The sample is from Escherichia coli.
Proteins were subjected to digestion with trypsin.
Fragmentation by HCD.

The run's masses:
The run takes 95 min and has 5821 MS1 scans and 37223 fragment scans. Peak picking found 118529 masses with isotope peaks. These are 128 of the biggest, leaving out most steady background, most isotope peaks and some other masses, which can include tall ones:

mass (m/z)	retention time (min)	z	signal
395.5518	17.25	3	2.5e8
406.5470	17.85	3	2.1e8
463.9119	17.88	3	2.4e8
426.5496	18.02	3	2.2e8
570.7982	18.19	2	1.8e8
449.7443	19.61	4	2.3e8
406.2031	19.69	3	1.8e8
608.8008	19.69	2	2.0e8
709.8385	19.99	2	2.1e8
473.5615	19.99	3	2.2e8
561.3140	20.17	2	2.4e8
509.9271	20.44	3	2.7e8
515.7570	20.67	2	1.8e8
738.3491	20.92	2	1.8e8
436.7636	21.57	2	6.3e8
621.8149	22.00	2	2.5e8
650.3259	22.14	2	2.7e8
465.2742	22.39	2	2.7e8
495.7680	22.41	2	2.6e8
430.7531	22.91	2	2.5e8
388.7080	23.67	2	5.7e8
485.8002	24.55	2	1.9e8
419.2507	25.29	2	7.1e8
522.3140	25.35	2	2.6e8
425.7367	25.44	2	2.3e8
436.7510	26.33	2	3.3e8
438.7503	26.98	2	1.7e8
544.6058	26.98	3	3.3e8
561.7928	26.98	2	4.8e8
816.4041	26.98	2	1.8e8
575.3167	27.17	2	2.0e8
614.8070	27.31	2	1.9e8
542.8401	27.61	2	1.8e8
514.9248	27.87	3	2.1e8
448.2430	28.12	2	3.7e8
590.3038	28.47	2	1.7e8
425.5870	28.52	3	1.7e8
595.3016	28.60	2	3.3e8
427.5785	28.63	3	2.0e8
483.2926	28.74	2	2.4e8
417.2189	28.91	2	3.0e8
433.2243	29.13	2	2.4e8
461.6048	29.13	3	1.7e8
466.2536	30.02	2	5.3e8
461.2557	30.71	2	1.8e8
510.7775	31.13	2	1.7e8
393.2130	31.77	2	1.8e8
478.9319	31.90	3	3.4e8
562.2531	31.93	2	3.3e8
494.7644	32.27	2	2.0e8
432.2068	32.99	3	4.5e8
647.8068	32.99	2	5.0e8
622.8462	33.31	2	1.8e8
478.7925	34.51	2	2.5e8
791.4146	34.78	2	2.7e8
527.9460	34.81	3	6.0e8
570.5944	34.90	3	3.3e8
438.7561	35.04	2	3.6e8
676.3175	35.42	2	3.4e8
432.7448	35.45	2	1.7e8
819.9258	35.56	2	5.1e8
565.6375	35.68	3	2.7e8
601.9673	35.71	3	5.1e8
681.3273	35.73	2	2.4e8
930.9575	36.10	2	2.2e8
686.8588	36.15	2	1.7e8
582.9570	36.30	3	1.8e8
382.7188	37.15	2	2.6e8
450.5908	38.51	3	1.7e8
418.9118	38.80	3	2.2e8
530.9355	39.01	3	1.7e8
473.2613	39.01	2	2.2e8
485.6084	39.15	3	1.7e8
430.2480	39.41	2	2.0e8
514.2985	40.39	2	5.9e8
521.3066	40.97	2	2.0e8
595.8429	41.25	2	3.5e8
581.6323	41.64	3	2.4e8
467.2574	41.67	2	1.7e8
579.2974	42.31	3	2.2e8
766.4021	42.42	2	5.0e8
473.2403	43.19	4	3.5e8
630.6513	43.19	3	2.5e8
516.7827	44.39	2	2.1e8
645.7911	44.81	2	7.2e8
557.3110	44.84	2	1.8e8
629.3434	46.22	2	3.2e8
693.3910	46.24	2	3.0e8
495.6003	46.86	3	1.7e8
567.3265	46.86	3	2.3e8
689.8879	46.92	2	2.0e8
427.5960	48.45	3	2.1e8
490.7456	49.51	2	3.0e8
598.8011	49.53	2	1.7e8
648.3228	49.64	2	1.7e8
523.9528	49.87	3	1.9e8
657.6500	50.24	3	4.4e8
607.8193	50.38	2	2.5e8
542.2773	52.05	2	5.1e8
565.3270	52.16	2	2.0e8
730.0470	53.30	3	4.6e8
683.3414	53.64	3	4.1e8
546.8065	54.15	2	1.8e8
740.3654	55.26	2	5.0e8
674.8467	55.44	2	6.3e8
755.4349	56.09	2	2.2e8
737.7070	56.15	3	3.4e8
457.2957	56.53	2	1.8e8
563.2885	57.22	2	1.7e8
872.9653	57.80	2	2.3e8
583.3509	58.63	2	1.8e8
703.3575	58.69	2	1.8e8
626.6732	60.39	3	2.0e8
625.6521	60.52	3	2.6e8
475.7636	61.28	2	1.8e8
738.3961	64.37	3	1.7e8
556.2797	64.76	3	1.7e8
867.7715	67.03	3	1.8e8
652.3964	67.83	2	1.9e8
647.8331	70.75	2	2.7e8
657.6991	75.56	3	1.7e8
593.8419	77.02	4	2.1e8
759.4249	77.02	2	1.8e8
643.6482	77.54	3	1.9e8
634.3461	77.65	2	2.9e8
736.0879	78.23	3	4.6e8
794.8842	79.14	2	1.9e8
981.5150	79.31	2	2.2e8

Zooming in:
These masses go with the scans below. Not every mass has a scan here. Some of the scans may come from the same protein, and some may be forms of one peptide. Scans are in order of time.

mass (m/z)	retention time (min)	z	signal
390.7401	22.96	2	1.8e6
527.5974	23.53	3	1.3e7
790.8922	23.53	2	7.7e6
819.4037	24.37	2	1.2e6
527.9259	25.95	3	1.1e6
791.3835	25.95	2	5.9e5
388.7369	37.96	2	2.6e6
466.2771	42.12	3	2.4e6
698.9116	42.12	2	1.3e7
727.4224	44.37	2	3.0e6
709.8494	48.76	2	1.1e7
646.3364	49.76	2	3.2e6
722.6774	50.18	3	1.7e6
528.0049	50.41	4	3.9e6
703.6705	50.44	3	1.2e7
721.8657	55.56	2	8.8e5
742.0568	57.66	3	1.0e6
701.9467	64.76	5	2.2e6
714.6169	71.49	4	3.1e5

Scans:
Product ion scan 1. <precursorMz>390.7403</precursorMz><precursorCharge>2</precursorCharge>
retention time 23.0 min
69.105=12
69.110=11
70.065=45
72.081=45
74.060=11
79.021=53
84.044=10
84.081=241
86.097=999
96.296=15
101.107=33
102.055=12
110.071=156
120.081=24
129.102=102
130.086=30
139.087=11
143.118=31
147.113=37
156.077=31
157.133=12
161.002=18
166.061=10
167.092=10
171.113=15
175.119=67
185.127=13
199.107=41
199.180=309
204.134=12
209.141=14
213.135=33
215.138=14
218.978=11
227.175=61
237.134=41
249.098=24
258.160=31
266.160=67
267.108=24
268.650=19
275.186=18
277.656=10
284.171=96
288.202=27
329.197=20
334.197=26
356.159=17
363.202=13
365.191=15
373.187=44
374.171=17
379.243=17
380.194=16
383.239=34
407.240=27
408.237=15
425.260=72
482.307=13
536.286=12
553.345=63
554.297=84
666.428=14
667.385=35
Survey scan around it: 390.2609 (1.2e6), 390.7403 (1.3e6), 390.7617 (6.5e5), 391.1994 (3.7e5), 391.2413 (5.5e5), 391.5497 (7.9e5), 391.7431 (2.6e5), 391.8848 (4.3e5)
Best match: unknown

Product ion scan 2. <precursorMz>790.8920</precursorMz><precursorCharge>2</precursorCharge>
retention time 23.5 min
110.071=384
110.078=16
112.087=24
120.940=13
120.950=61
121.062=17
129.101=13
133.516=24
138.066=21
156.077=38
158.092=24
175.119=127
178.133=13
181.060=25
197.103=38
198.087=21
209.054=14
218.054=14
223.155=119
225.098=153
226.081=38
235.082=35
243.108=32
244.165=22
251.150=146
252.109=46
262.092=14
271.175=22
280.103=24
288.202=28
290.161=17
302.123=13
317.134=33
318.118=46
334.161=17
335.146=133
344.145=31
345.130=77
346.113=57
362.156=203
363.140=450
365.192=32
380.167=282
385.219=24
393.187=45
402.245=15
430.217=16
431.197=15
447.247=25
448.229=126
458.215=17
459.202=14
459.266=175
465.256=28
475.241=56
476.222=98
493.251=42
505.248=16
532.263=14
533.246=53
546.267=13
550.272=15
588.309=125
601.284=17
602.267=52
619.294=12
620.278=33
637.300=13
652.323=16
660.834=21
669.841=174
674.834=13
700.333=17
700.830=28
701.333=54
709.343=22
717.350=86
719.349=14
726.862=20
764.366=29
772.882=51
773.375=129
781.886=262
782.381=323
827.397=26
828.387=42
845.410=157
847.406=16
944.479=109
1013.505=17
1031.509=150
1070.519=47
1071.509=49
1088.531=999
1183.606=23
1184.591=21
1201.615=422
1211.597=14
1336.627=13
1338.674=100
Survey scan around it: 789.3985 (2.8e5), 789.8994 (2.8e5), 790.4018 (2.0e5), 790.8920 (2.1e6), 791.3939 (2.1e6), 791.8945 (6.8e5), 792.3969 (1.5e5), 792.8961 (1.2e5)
Best match: QNHLGSVQEEGNLR
Reliability: 0.99
Peaks accounted for: {"y1": 175.12, "y2": 288.20, "y3": 402.25, "y4": 459.27, "y5": 588.31, "y6": 717.35, "y7": 845.41, "y8": 944.48, "y9": 1031.51, "y10": 1088.53, "y11": 1201.62, "y12": 1338.67, "y12(2+)": 669.84, "y13(2+)": 726.86, "b2": 243.11, "b3": 380.17, "b4": 493.25, "b5": 550.27, "b6": 637.30, "y1-17": 158.09, "y2-17": 271.18, "y3-17": 385.22, "y7-18": 827.40, "y7-17": 828.39, "y9-18": 1013.51, "y10-18": 1070.52, "y10-17": 1071.51, "y11-18": 1183.61, "y11-17": 1184.59, "y12-18(2+)": 660.83, "b2-18": 225.10, "b2-17": 226.08, "b3-18": 362.16, "b3-17": 363.14, "b4-18": 475.24, "b4-17": 476.22, "b5-18": 532.26, "b5-17": 533.25, "b6-18": 619.29, "b6-17": 620.28, "b7-17": 719.35, "b8-17": 847.41, "a4": 465.26, "prec-18(2+)": 781.89, "prec-17(2+)": 782.38, "internal HL-28": 223.16, "internal HL": 251.15, "internal NH": 252.11, "internal NHL": 365.19, "imm H": 110.07, "imm R-17": 112.09}

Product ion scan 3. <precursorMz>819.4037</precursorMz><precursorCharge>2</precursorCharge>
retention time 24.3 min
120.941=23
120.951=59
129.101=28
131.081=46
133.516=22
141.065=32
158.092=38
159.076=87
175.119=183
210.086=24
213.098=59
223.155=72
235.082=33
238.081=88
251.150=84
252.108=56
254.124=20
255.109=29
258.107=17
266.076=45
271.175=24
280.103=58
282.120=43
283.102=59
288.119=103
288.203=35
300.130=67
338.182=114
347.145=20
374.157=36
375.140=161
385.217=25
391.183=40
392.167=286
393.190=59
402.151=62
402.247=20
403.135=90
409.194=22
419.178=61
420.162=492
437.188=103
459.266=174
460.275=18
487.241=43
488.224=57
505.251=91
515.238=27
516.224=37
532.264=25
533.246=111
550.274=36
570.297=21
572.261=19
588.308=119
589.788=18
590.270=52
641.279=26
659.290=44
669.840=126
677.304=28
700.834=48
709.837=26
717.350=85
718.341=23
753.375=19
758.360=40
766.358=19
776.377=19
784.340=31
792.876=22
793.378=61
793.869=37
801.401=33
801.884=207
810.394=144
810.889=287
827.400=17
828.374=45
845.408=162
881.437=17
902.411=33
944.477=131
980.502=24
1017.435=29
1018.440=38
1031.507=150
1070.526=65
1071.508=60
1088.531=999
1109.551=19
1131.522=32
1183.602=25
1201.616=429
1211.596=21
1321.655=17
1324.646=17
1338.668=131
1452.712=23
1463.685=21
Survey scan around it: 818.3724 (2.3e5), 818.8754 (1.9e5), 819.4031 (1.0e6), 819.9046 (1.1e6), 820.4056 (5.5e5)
Best match: no confident match

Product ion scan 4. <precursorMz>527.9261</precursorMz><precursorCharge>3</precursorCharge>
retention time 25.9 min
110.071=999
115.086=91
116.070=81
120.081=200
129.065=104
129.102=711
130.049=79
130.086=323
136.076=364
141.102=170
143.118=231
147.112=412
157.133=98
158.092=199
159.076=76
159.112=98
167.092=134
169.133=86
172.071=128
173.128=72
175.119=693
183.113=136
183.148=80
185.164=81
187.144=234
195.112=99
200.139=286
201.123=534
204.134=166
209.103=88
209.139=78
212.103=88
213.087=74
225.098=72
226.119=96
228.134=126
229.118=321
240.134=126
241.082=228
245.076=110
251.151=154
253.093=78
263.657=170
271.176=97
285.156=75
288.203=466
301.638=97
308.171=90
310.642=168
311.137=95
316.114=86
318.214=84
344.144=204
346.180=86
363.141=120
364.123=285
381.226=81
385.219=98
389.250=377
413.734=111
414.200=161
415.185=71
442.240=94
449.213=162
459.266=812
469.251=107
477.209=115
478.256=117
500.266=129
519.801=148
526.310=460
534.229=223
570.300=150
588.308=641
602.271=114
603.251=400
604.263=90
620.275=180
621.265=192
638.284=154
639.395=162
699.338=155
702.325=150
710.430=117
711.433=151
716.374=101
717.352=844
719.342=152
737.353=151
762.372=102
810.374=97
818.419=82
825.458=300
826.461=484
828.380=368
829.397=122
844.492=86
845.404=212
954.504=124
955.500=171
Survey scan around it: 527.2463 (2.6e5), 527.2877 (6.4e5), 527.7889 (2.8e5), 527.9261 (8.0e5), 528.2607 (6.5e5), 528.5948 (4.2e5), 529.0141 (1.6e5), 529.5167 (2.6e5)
Against scan 2, the neutral mass is about 0.99 Da heavier. The peaks in common include scan 2's y1, y2, y4, y5, y6 and y7. Moved by the same mass: that scan's b6 to 638.28.
Best match: QN[+0.9840]HLGSVQEEGNLR
Reliability: 0.95
Peaks accounted for: {"y1": 175.12, "y2": 288.20, "y4": 459.27, "y5": 588.31, "y6": 717.35, "y7": 845.40, "b6": 638.28, "b7": 737.35, "y1-17": 158.09, "y2-17": 271.18, "y3-17": 385.22, "y4-17": 442.24, "y5-18": 570.30, "y6-18": 699.34, "y7-17": 828.38, "y7-18(2+)": 414.20, "b3-18": 363.14, "b3-17": 364.12, "b4-17": 477.21, "b5-17": 534.23, "b6-18": 620.28, "b6-17": 621.27, "b6-18(2+)": 310.64, "b6-17(2+)": 311.14, "b7-18": 719.34, "internal GNL": 285.16, "internal HLG": 308.17, "internal EEG": 316.11, "imm H": 110.07}

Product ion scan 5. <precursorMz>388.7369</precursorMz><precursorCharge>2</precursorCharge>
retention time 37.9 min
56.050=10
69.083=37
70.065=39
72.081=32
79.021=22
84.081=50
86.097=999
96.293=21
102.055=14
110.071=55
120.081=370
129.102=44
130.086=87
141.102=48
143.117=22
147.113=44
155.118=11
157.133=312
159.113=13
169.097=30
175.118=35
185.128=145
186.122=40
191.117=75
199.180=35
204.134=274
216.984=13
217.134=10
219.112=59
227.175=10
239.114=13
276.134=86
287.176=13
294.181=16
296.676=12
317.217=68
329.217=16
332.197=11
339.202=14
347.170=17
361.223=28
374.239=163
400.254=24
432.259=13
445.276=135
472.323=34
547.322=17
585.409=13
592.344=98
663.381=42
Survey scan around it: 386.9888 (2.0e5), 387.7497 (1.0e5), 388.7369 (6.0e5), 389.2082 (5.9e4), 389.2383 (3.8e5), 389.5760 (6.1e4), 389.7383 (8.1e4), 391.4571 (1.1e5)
Best match: IAFAGAVK
Reliability: 0.99
Peaks accounted for: {"y1": 147.11, "y3": 317.22, "y4": 374.24, "y5": 445.28, "y6": 592.34, "y6(2+)": 296.68, "y7": 663.38, "b2": 185.13, "b3": 332.20, "y1-18": 129.10, "y1-17": 130.09, "a2": 157.13, "internal AF-28": 191.12, "internal AF": 219.11, "internal FAG": 276.13, "internal AFAG": 347.17, "imm V": 72.08, "imm K-17": 84.08, "imm L/I": 86.10, "imm F": 120.08}

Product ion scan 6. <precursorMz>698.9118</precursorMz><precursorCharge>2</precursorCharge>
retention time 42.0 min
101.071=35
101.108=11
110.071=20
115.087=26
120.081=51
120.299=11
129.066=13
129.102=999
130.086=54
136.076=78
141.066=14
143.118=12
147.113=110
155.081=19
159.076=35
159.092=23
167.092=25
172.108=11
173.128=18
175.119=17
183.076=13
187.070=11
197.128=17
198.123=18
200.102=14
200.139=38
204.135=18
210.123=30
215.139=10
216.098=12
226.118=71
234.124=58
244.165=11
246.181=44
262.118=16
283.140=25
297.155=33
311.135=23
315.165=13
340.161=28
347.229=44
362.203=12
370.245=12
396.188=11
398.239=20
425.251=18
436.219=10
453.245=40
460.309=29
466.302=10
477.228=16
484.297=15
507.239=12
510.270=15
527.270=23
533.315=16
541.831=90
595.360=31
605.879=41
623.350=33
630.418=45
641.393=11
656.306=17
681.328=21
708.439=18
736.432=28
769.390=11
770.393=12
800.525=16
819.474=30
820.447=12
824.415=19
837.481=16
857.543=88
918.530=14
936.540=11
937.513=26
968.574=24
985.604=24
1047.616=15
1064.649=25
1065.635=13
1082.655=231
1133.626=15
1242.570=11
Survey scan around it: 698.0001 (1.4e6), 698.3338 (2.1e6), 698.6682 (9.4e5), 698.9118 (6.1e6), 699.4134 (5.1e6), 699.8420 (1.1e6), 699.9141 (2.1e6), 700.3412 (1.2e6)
Best match: DAKPQGGIGLLTVK
Reliability: 0.99
Peaks accounted for: {"y1": 147.11, "y2": 246.18, "y3": 347.23, "y4": 460.31, "y6": 630.42, "y8": 800.53, "y9": 857.54, "y10": 985.60, "y11": 1082.66, "y11(2+)": 541.83, "y12(2+)": 605.88, "y13(2+)": 641.39, "b2": 187.07, "b3": 315.17, "b9": 824.42, "b10": 937.51, "y1-18": 129.10, "y1-17": 130.09, "y10-17": 968.57, "y10-18(2+)": 484.30, "y11-18": 1064.65, "y11-17": 1065.64, "y11-17(2+)": 533.32, "b3-18": 297.16, "b12-18": 1133.63, "a2": 159.08, "internal PQG": 283.14, "internal PQGG": 340.16, "internal AKPQ": 425.25, "internal PQGGI": 453.25, "internal PQGGIG": 510.27, "imm Q": 101.07, "imm K": 101.11}

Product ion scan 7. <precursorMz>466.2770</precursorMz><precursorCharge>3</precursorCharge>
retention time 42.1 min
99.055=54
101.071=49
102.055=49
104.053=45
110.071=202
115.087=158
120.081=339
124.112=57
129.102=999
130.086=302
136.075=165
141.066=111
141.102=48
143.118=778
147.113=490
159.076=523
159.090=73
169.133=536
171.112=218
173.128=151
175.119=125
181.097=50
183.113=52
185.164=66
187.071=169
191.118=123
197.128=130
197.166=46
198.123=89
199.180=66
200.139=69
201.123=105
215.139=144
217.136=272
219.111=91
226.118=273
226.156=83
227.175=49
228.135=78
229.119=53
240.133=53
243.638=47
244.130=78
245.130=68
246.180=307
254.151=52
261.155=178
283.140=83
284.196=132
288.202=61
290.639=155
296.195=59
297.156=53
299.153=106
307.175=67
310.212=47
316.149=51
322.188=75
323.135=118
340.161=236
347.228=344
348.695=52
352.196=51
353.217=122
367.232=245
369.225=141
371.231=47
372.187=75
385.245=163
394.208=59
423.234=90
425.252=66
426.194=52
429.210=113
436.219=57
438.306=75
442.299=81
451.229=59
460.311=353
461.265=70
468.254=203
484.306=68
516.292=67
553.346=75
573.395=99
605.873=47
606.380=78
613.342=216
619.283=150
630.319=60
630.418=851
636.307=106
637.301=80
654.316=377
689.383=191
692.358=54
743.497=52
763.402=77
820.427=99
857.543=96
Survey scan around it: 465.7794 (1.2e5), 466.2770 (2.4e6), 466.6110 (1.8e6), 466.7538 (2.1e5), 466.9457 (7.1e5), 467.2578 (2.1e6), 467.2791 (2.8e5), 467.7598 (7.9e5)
Same neutral mass as scan 6, at another charge and at about the same time. Recurring here: that scan's b2, y1, y2, y3, y4, y6, y9 and y12(2+).
Best match: DAKPQGGIGLLTVK
Reliability: 0.99
Peaks accounted for: {"y1": 147.11, "y2": 246.18, "y3": 347.23, "y4": 460.31, "y5": 573.40, "y6": 630.42, "y7": 743.50, "y9": 857.54, "y12(2+)": 605.87, "b2": 187.07, "b6(2+)": 299.15, "b7": 654.32, "y1-18": 129.10, "y1-17": 130.09, "y4-18": 442.30, "b3-18": 297.16, "b4-18": 394.21, "b6-17(2+)": 290.64, "b7-18": 636.31, "a2": 159.08, "internal GGI": 228.14, "internal PQG": 283.14, "internal IGL": 284.20, "internal PQGG": 340.16, "internal GLLT": 385.25, "internal AKPQ": 425.25, "imm Q": 101.07}

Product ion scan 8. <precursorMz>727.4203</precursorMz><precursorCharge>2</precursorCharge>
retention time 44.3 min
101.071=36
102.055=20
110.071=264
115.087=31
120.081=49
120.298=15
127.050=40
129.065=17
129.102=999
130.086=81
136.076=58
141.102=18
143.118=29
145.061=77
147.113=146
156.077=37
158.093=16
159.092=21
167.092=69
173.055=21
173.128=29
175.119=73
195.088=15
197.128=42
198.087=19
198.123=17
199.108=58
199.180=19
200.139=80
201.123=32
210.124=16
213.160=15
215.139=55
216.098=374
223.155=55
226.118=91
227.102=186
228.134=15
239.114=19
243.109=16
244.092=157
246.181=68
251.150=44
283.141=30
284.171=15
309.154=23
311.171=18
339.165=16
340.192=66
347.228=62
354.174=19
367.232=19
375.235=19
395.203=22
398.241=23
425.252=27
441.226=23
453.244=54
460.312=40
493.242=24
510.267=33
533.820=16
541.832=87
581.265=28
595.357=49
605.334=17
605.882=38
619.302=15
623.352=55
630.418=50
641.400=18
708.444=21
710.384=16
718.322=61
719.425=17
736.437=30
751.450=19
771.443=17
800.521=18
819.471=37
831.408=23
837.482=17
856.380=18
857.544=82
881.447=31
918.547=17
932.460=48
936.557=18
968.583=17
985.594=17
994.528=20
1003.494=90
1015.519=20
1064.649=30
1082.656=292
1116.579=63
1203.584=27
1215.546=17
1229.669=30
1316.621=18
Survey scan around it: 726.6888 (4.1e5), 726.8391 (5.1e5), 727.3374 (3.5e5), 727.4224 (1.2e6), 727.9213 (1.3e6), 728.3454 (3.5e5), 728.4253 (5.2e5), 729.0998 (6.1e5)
Relative to scan 7, this peptide measures about 57.02 Da heavier. Recurring here: scan 7's y1, y2, y3, y4, y6, y9 and y12(2+). Shifted by that mass: that scan's b2 to 244.09, y7 to 800.52 (y8 here).
Best match: [+57.0215]-DAKPQGGIGLLTVK
Reliability: 0.85
Peaks accounted for: {"y1": 147.11, "y2": 246.18, "y3": 347.23, "y4": 460.31, "y6": 630.42, "y8": 800.52, "y9": 857.54, "y10": 985.59, "y11": 1082.66, "y11(2+)": 541.83, "y12(2+)": 605.88, "y13(2+)": 641.40, "b1": 173.06, "b2": 244.09, "b9": 881.45, "b9(2+)": 441.23, "b10": 994.53, "y1-18": 129.10, "y1-17": 130.09, "y10-17": 968.58, "y11-18": 1064.65, "b3-18": 354.17, "a1": 145.06, "a2": 216.10, "internal GGI": 228.13, "internal QGG": 243.11, "internal PQG": 283.14, "internal AKPQ": 425.25, "internal PQGGI": 453.24, "internal PQGGIG": 510.27, "imm Q": 101.07}

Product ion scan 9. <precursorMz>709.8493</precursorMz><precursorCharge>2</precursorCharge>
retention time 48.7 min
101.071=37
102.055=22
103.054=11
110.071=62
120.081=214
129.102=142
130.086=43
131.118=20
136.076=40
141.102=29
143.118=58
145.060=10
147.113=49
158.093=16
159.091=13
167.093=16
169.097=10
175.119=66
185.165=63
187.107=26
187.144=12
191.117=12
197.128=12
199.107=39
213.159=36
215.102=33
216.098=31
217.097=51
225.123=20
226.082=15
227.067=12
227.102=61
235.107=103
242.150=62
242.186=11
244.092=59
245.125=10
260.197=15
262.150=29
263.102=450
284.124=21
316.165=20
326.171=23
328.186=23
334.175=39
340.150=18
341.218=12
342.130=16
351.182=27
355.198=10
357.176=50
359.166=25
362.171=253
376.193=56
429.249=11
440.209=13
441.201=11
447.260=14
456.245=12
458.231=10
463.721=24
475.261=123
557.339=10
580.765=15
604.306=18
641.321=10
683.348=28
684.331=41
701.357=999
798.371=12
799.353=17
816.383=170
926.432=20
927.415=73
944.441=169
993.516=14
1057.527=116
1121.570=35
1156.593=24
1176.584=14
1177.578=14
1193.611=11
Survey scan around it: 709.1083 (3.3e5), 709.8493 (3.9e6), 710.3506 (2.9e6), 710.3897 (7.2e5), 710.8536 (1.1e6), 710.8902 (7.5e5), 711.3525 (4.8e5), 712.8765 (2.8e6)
Best match: FDVLQDPEVNSR
Reliability: 0.99
Peaks accounted for: {"y1": 175.12, "y2": 262.15, "y3": 376.19, "y5": 604.31, "y6": 701.36, "y6(2+)": 351.18, "y7": 816.38, "y9": 1057.53, "y10": 1156.59, "b2": 263.10, "b3": 362.17, "b8": 944.44, "y1-17": 158.09, "y2-17": 245.13, "y3-17": 359.17, "y4-17": 458.23, "y6-18": 683.35, "y6-17": 684.33, "y7-17": 799.35, "y8-18(2+)": 463.72, "b7-17": 798.37, "b8-18": 926.43, "b8-17": 927.42, "a2": 235.11, "a3": 334.18, "internal VL-28": 185.17, "internal DV-28": 187.11, "internal PE-28": 199.11, "internal VL": 213.16, "internal DV": 215.10, "internal QD-28": 216.10, "internal PE": 227.10, "internal LQ": 242.15, "internal QD": 244.09, "internal PEV": 326.17, "internal DVL": 328.19, "internal VLQ": 341.22, "internal DPE": 342.13, "internal LQD": 357.18, "internal DVLQ": 456.25, "imm Q": 101.07, "imm E": 102.06, "imm F": 120.08}

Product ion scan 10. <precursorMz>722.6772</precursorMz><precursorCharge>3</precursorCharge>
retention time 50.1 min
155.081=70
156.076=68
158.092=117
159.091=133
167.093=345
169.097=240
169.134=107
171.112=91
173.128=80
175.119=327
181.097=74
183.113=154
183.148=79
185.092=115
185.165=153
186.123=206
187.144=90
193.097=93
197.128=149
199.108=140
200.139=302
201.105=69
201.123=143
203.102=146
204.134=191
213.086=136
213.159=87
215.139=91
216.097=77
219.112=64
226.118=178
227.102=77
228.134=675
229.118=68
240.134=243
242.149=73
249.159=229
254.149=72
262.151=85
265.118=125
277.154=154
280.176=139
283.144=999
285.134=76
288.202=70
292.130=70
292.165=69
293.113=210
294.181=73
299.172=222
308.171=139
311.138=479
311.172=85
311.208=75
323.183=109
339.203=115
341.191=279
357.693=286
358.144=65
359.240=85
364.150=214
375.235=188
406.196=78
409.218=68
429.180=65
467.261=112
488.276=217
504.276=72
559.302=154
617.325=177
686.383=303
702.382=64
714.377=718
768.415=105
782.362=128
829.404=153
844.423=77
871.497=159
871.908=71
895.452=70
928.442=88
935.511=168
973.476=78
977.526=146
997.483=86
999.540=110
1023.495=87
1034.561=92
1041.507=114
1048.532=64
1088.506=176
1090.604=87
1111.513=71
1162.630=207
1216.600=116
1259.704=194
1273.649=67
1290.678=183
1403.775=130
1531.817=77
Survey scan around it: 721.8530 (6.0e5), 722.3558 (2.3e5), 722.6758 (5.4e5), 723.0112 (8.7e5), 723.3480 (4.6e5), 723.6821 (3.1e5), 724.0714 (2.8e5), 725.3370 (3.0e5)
Best match: FYIYEAYKDEDAVAFHK[+57.0215]
Reliability: 0.60
Could also be: FYIYEAYKDEDAVAFH[+57.0215]K (prob. 0.10)
The doubt is over which residue is modified.
Peaks accounted for, taking the likeliest candidate: {"y1": 204.13, "y2": 341.19, "y4": 559.30, "y7": 844.42, "y8": 973.48, "y9": 1088.51, "y10": 1216.60, "y14(2+)": 871.91, "y15(2+)": 928.44, "b2": 311.14, "y1-18": 186.12, "y2-18": 323.18, "a2": 283.14}

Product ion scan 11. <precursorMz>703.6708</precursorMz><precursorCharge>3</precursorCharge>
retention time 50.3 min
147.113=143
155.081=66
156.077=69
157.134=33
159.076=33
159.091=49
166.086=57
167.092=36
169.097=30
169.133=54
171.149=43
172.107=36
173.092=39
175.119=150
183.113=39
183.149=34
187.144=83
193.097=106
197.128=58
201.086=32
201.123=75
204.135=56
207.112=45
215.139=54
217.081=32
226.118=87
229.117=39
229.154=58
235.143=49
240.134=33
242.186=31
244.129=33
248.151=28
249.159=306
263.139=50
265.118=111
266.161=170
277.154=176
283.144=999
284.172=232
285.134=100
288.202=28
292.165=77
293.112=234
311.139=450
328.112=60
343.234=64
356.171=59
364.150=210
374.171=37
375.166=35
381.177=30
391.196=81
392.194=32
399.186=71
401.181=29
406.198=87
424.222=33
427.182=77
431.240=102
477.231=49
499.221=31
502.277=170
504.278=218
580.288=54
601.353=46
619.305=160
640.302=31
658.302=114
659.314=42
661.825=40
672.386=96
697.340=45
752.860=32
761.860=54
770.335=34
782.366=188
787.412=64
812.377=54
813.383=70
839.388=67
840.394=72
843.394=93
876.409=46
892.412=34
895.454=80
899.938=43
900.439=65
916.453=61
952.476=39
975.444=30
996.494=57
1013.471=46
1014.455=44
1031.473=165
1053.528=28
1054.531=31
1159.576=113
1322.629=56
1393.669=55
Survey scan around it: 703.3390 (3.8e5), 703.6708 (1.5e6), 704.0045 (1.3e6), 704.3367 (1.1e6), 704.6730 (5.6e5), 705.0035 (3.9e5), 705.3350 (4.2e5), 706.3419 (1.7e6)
Best match: FYIYEAYKDEDAVAFHK
Reliability: 0.99
Peaks accounted for: {"y1": 147.11, "y2": 284.17, "y3": 431.24, "y4": 502.28, "y5": 601.35, "y6": 672.39, "y7": 787.41, "y8": 916.45, "y9": 1031.47, "y10": 1159.58, "y10(2+)": 580.29, "y11": 1322.63, "y11(2+)": 661.83, "y12": 1393.67, "y12(2+)": 697.34, "y13(2+)": 761.86, "y14(2+)": 843.39, "y15(2+)": 899.94, "b2": 311.14, "b3": 424.22, "y2-18": 266.16, "y9-18": 1013.47, "y9-17": 1014.46, "y13-18(2+)": 752.86, "a2": 283.14, "internal AFH": 356.17, "internal YEA": 364.15, "internal IYE": 406.20, "internal IYEA": 477.23, "y15(2+) iso1": 900.44}

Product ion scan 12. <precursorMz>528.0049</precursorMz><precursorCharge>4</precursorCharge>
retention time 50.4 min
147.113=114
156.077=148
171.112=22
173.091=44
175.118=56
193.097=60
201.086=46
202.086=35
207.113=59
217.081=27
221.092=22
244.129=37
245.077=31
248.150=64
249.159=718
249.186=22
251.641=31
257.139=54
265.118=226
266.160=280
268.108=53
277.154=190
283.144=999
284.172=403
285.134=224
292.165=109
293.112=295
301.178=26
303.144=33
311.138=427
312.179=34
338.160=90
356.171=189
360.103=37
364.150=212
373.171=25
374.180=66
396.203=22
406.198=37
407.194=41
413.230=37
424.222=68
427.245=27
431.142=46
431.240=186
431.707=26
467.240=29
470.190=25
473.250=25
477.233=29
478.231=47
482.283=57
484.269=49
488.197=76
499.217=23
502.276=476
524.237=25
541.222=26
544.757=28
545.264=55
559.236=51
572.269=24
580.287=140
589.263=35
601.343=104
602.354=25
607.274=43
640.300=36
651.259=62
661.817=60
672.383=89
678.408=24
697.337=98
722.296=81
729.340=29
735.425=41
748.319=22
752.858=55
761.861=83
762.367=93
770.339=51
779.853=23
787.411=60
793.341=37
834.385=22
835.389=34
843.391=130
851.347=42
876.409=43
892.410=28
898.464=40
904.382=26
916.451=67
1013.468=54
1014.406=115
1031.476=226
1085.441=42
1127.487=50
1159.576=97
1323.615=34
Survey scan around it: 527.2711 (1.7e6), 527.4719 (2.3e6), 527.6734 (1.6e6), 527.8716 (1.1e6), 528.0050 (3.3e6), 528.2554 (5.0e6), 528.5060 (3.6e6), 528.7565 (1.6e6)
The same neutral mass as scan 11, at another charge and at about the same time. The peaks in common include that scan's y8, y9, y10, y10(2+), y11(2+), y12(2+), y13(2+) and y14(2+).
Best match: FYIYEAYKDEDAVAFHK
Reliability: 0.99
Peaks accounted for: {"y1": 147.11, "y2": 284.17, "y3": 431.24, "y4": 502.28, "y4(2+)": 251.64, "y5": 601.34, "y5(2+)": 301.18, "y6": 672.38, "y7": 787.41, "y8": 916.45, "y9": 1031.48, "y10": 1159.58, "y10(2+)": 580.29, "y11(2+)": 661.82, "y12(2+)": 697.34, "y13(2+)": 761.86, "y14(2+)": 843.39, "b2": 311.14, "b3": 424.22, "y2-18": 266.16, "y3-18": 413.23, "y4-18": 484.27, "y9-18": 1013.47, "y13-18(2+)": 752.86, "y14-18(2+)": 834.39, "a2": 283.14, "internal AV": 171.11, "internal EA-28": 173.09, "internal EA": 201.09, "internal DE-28": 217.08, "internal KD": 244.13, "internal DE": 245.08, "internal YI-28": 249.16, "internal FH-28": 257.14, "internal YE-28": 265.12, "internal YI": 277.15, "internal FH": 285.13, "internal YK": 292.17, "internal YE": 293.11, "internal AFH": 356.17, "internal DED": 360.10, "internal YEA": 364.15, "internal KDE": 373.17, "internal IYE": 406.20, "internal YKD": 407.19, "internal DEDA": 431.14, "internal IYEA": 477.23, "internal AYKD": 478.23, "internal KDED": 488.20, "y13(2+) iso1": 762.37}

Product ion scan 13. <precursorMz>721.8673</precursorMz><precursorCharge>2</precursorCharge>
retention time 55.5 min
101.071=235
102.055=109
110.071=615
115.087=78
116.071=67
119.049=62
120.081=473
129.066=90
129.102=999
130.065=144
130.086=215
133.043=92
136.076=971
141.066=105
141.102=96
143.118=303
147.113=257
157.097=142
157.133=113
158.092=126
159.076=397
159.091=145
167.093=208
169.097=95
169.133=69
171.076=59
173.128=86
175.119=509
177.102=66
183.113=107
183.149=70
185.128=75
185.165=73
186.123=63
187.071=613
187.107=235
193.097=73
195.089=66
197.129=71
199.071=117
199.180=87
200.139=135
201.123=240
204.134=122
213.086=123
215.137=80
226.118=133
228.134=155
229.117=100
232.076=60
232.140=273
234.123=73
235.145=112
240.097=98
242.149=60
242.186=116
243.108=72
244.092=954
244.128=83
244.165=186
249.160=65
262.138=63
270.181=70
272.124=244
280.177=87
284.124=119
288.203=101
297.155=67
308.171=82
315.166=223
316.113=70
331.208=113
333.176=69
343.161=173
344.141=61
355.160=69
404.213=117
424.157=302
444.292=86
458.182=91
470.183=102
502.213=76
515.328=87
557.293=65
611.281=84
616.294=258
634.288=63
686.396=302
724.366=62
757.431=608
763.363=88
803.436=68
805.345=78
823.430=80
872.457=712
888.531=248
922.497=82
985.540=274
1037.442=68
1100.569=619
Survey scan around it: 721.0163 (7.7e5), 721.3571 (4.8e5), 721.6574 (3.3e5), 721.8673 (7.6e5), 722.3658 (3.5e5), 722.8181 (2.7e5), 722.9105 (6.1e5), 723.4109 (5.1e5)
Best match: DAGVDIDAGNALVGR
Reliability: 0.99
Peaks accounted for: {"y1": 175.12, "y2": 232.14, "y3": 331.21, "y4": 444.29, "y5": 515.33, "y7": 686.40, "y8": 757.43, "y9": 872.46, "y10": 985.54, "y11": 1100.57, "b2": 187.07, "b3": 244.09, "b4": 343.16, "y1-17": 158.09, "a2": 159.08, "a4": 315.17, "internal AGV": 228.13, "internal AGN": 243.11, "internal LVG": 270.18, "internal GVD": 272.12}

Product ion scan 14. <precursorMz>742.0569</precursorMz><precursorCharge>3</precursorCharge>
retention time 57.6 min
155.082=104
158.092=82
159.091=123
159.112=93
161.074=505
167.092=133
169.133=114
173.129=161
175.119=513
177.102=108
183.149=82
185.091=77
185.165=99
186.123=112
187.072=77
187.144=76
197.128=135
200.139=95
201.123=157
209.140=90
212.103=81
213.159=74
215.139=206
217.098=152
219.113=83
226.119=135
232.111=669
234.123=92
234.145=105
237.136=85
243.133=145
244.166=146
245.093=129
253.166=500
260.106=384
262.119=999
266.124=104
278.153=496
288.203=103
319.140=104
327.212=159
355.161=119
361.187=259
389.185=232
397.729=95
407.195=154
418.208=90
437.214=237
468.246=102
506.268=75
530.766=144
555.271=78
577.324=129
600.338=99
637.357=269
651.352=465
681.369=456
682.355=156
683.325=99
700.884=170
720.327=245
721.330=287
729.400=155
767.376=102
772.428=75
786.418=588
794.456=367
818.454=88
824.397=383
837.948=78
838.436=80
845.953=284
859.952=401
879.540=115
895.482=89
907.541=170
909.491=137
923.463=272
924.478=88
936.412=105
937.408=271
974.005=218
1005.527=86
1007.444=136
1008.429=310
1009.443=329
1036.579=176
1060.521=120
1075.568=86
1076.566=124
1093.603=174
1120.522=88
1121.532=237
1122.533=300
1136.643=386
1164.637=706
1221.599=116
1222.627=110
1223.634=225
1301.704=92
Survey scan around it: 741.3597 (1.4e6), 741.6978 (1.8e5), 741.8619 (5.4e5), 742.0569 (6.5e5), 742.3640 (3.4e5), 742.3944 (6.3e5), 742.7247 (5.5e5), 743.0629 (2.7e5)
Best match: [+57.0215]-LRPGAELLEGAHVGNFVEMK
Reliability: 0.25
Could also be: LRPGAE[+57.0215]LLEGAHVGNFVEMK (prob. 0.10)
The doubt is over which residue is modified.
Peaks accounted for, taking the likeliest candidate: {"y2": 278.15, "y3": 407.20, "y4": 506.27, "y6": 767.38, "y7": 824.40, "y8": 923.46, "y9": 1060.52, "y9(2+)": 530.77, "b2": 327.21, "b6": 681.37, "b7": 794.46, "b7(2+)": 397.73, "b8": 907.54, "b9": 1036.58, "b10": 1093.60, "b11": 1164.64, "b12": 1301.70, "b12(2+)": 651.35, "b13(2+)": 700.88, "b14(2+)": 729.40, "b15(2+)": 786.42, "b16(2+)": 859.95, "b17(2+)": 909.49, "b18(2+)": 974.01, "y3-18": 389.19, "b10-17": 1076.57, "a8": 879.54, "a11": 1136.64, "internal PGA": 226.12, "internal GAH": 266.12, "internal GNF": 319.14, "internal PGAE": 355.16, "internal NFV": 361.19, "internal VGNF": 418.21, "internal PGAEL": 468.25}

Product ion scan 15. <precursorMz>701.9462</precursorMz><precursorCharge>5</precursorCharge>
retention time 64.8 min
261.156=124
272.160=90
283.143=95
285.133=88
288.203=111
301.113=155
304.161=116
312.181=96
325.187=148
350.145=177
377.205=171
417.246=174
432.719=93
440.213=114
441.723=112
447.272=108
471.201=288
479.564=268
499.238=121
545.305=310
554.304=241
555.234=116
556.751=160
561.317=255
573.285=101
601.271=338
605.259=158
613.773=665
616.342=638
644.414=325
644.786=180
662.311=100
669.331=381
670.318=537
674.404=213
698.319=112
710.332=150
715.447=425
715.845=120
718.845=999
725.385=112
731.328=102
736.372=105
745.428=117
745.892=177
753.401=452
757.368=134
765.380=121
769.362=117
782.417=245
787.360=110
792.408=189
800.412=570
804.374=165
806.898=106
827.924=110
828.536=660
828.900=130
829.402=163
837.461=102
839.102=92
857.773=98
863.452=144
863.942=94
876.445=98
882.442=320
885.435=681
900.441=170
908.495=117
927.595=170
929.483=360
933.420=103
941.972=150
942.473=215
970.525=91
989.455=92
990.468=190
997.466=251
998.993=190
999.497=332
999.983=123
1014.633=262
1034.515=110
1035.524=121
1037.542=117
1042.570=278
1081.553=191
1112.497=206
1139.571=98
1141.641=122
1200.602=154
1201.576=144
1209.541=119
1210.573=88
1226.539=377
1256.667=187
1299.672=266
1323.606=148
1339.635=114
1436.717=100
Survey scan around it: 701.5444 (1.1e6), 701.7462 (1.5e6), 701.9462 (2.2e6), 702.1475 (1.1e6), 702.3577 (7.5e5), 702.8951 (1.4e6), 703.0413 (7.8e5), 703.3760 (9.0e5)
Best match: not identified

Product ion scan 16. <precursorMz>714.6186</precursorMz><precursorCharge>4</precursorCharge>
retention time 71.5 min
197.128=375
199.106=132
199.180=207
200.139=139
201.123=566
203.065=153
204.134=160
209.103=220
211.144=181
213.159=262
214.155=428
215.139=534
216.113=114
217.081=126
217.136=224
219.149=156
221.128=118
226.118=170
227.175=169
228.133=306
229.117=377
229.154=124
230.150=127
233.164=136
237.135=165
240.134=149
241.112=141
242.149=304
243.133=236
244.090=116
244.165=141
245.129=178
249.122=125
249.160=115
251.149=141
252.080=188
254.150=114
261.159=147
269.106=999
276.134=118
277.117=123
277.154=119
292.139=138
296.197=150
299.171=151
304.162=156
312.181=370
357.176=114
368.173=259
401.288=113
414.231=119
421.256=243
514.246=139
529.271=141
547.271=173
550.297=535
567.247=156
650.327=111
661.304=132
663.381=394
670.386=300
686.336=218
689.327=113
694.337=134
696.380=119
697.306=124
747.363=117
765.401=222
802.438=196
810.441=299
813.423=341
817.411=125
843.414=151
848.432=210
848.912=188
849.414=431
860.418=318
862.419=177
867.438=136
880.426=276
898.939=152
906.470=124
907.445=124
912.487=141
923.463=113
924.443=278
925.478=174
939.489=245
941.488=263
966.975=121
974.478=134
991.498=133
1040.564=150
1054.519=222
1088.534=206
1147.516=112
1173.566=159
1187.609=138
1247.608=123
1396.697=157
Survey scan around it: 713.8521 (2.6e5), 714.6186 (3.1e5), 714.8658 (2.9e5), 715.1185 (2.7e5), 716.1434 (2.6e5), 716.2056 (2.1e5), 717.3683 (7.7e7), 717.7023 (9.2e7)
Best match: MHVTLVEINVH[+57.0215]EDKVDEFIEVFR
Reliability: 0.55
Could also be: MHVTLVEINVHEDK[+57.0215]VDEFIEVFR (prob. 0.05); MHVTLVEINVHE[+57.0215]DKVDEFIEVFR (prob. 0.05)
The doubt is over which residue is modified.
Peaks accounted for, taking the likeliest candidate: {"y3": 421.26, "y4": 550.30, "y5": 663.38, "y6": 810.44, "y7": 939.49, "y8": 1054.52, "y11": 1396.70, "y13(2+)": 860.42, "y15(2+)": 966.98, "b2": 269.11, "b3": 368.17, "b14-17(2+)": 843.41, "a2": 241.11, "internal EIN": 357.18, "internal H[+57.0215]EDK": 567.25}

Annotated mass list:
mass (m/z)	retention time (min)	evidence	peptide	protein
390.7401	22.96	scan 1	no label	-
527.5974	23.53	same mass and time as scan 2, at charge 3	QNHLGSVQEEGNLR	lsrG
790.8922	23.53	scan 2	QNHLGSVQEEGNLR	lsrG
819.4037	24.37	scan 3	no label	-
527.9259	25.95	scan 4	QN[+0.9840]HLGSVQEEGNLR	lsrG
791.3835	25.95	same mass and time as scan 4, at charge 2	QN[+0.9840]HLGSVQEEGNLR	lsrG
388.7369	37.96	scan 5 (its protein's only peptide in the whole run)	IAFAGAVK	kbaY (rests on one peptide)
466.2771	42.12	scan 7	DAKPQGGIGLLTVK	glmU
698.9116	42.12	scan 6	DAKPQGGIGLLTVK	glmU
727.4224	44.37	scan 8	[+57.0215]-DAKPQGGIGLLTVK	glmU
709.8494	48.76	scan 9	FDVLQDPEVNSR	lsrG
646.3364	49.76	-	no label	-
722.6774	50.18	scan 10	FYIYEAYKDEDAVAFHK[+57.0215] (uncertain)	lsrG, if the peptide is right
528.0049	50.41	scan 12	FYIYEAYKDEDAVAFHK	lsrG
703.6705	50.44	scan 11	FYIYEAYKDEDAVAFHK	lsrG
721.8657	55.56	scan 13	DAGVDIDAGNALVGR	purM
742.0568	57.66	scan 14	[+57.0215]-LRPGAELLEGAHVGNFVEMK (only a guess)	glmU, if the peptide is right
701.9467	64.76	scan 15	no label	-
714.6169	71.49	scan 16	MHVTLVEINVH[+57.0215]EDKVDEFIEVFR (uncertain)	lsrG, if the peptide is right

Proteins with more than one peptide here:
- Scans 2, 4, 9, 11 and 12: 3 peptides of (4S)-4-hydroxy-5-phosphonooxypentane-2,3-dione isomerase (lsrG, P64462). These scans cover residues 24-66 of its 96 residues. Scans 10 and 16 may belong here too.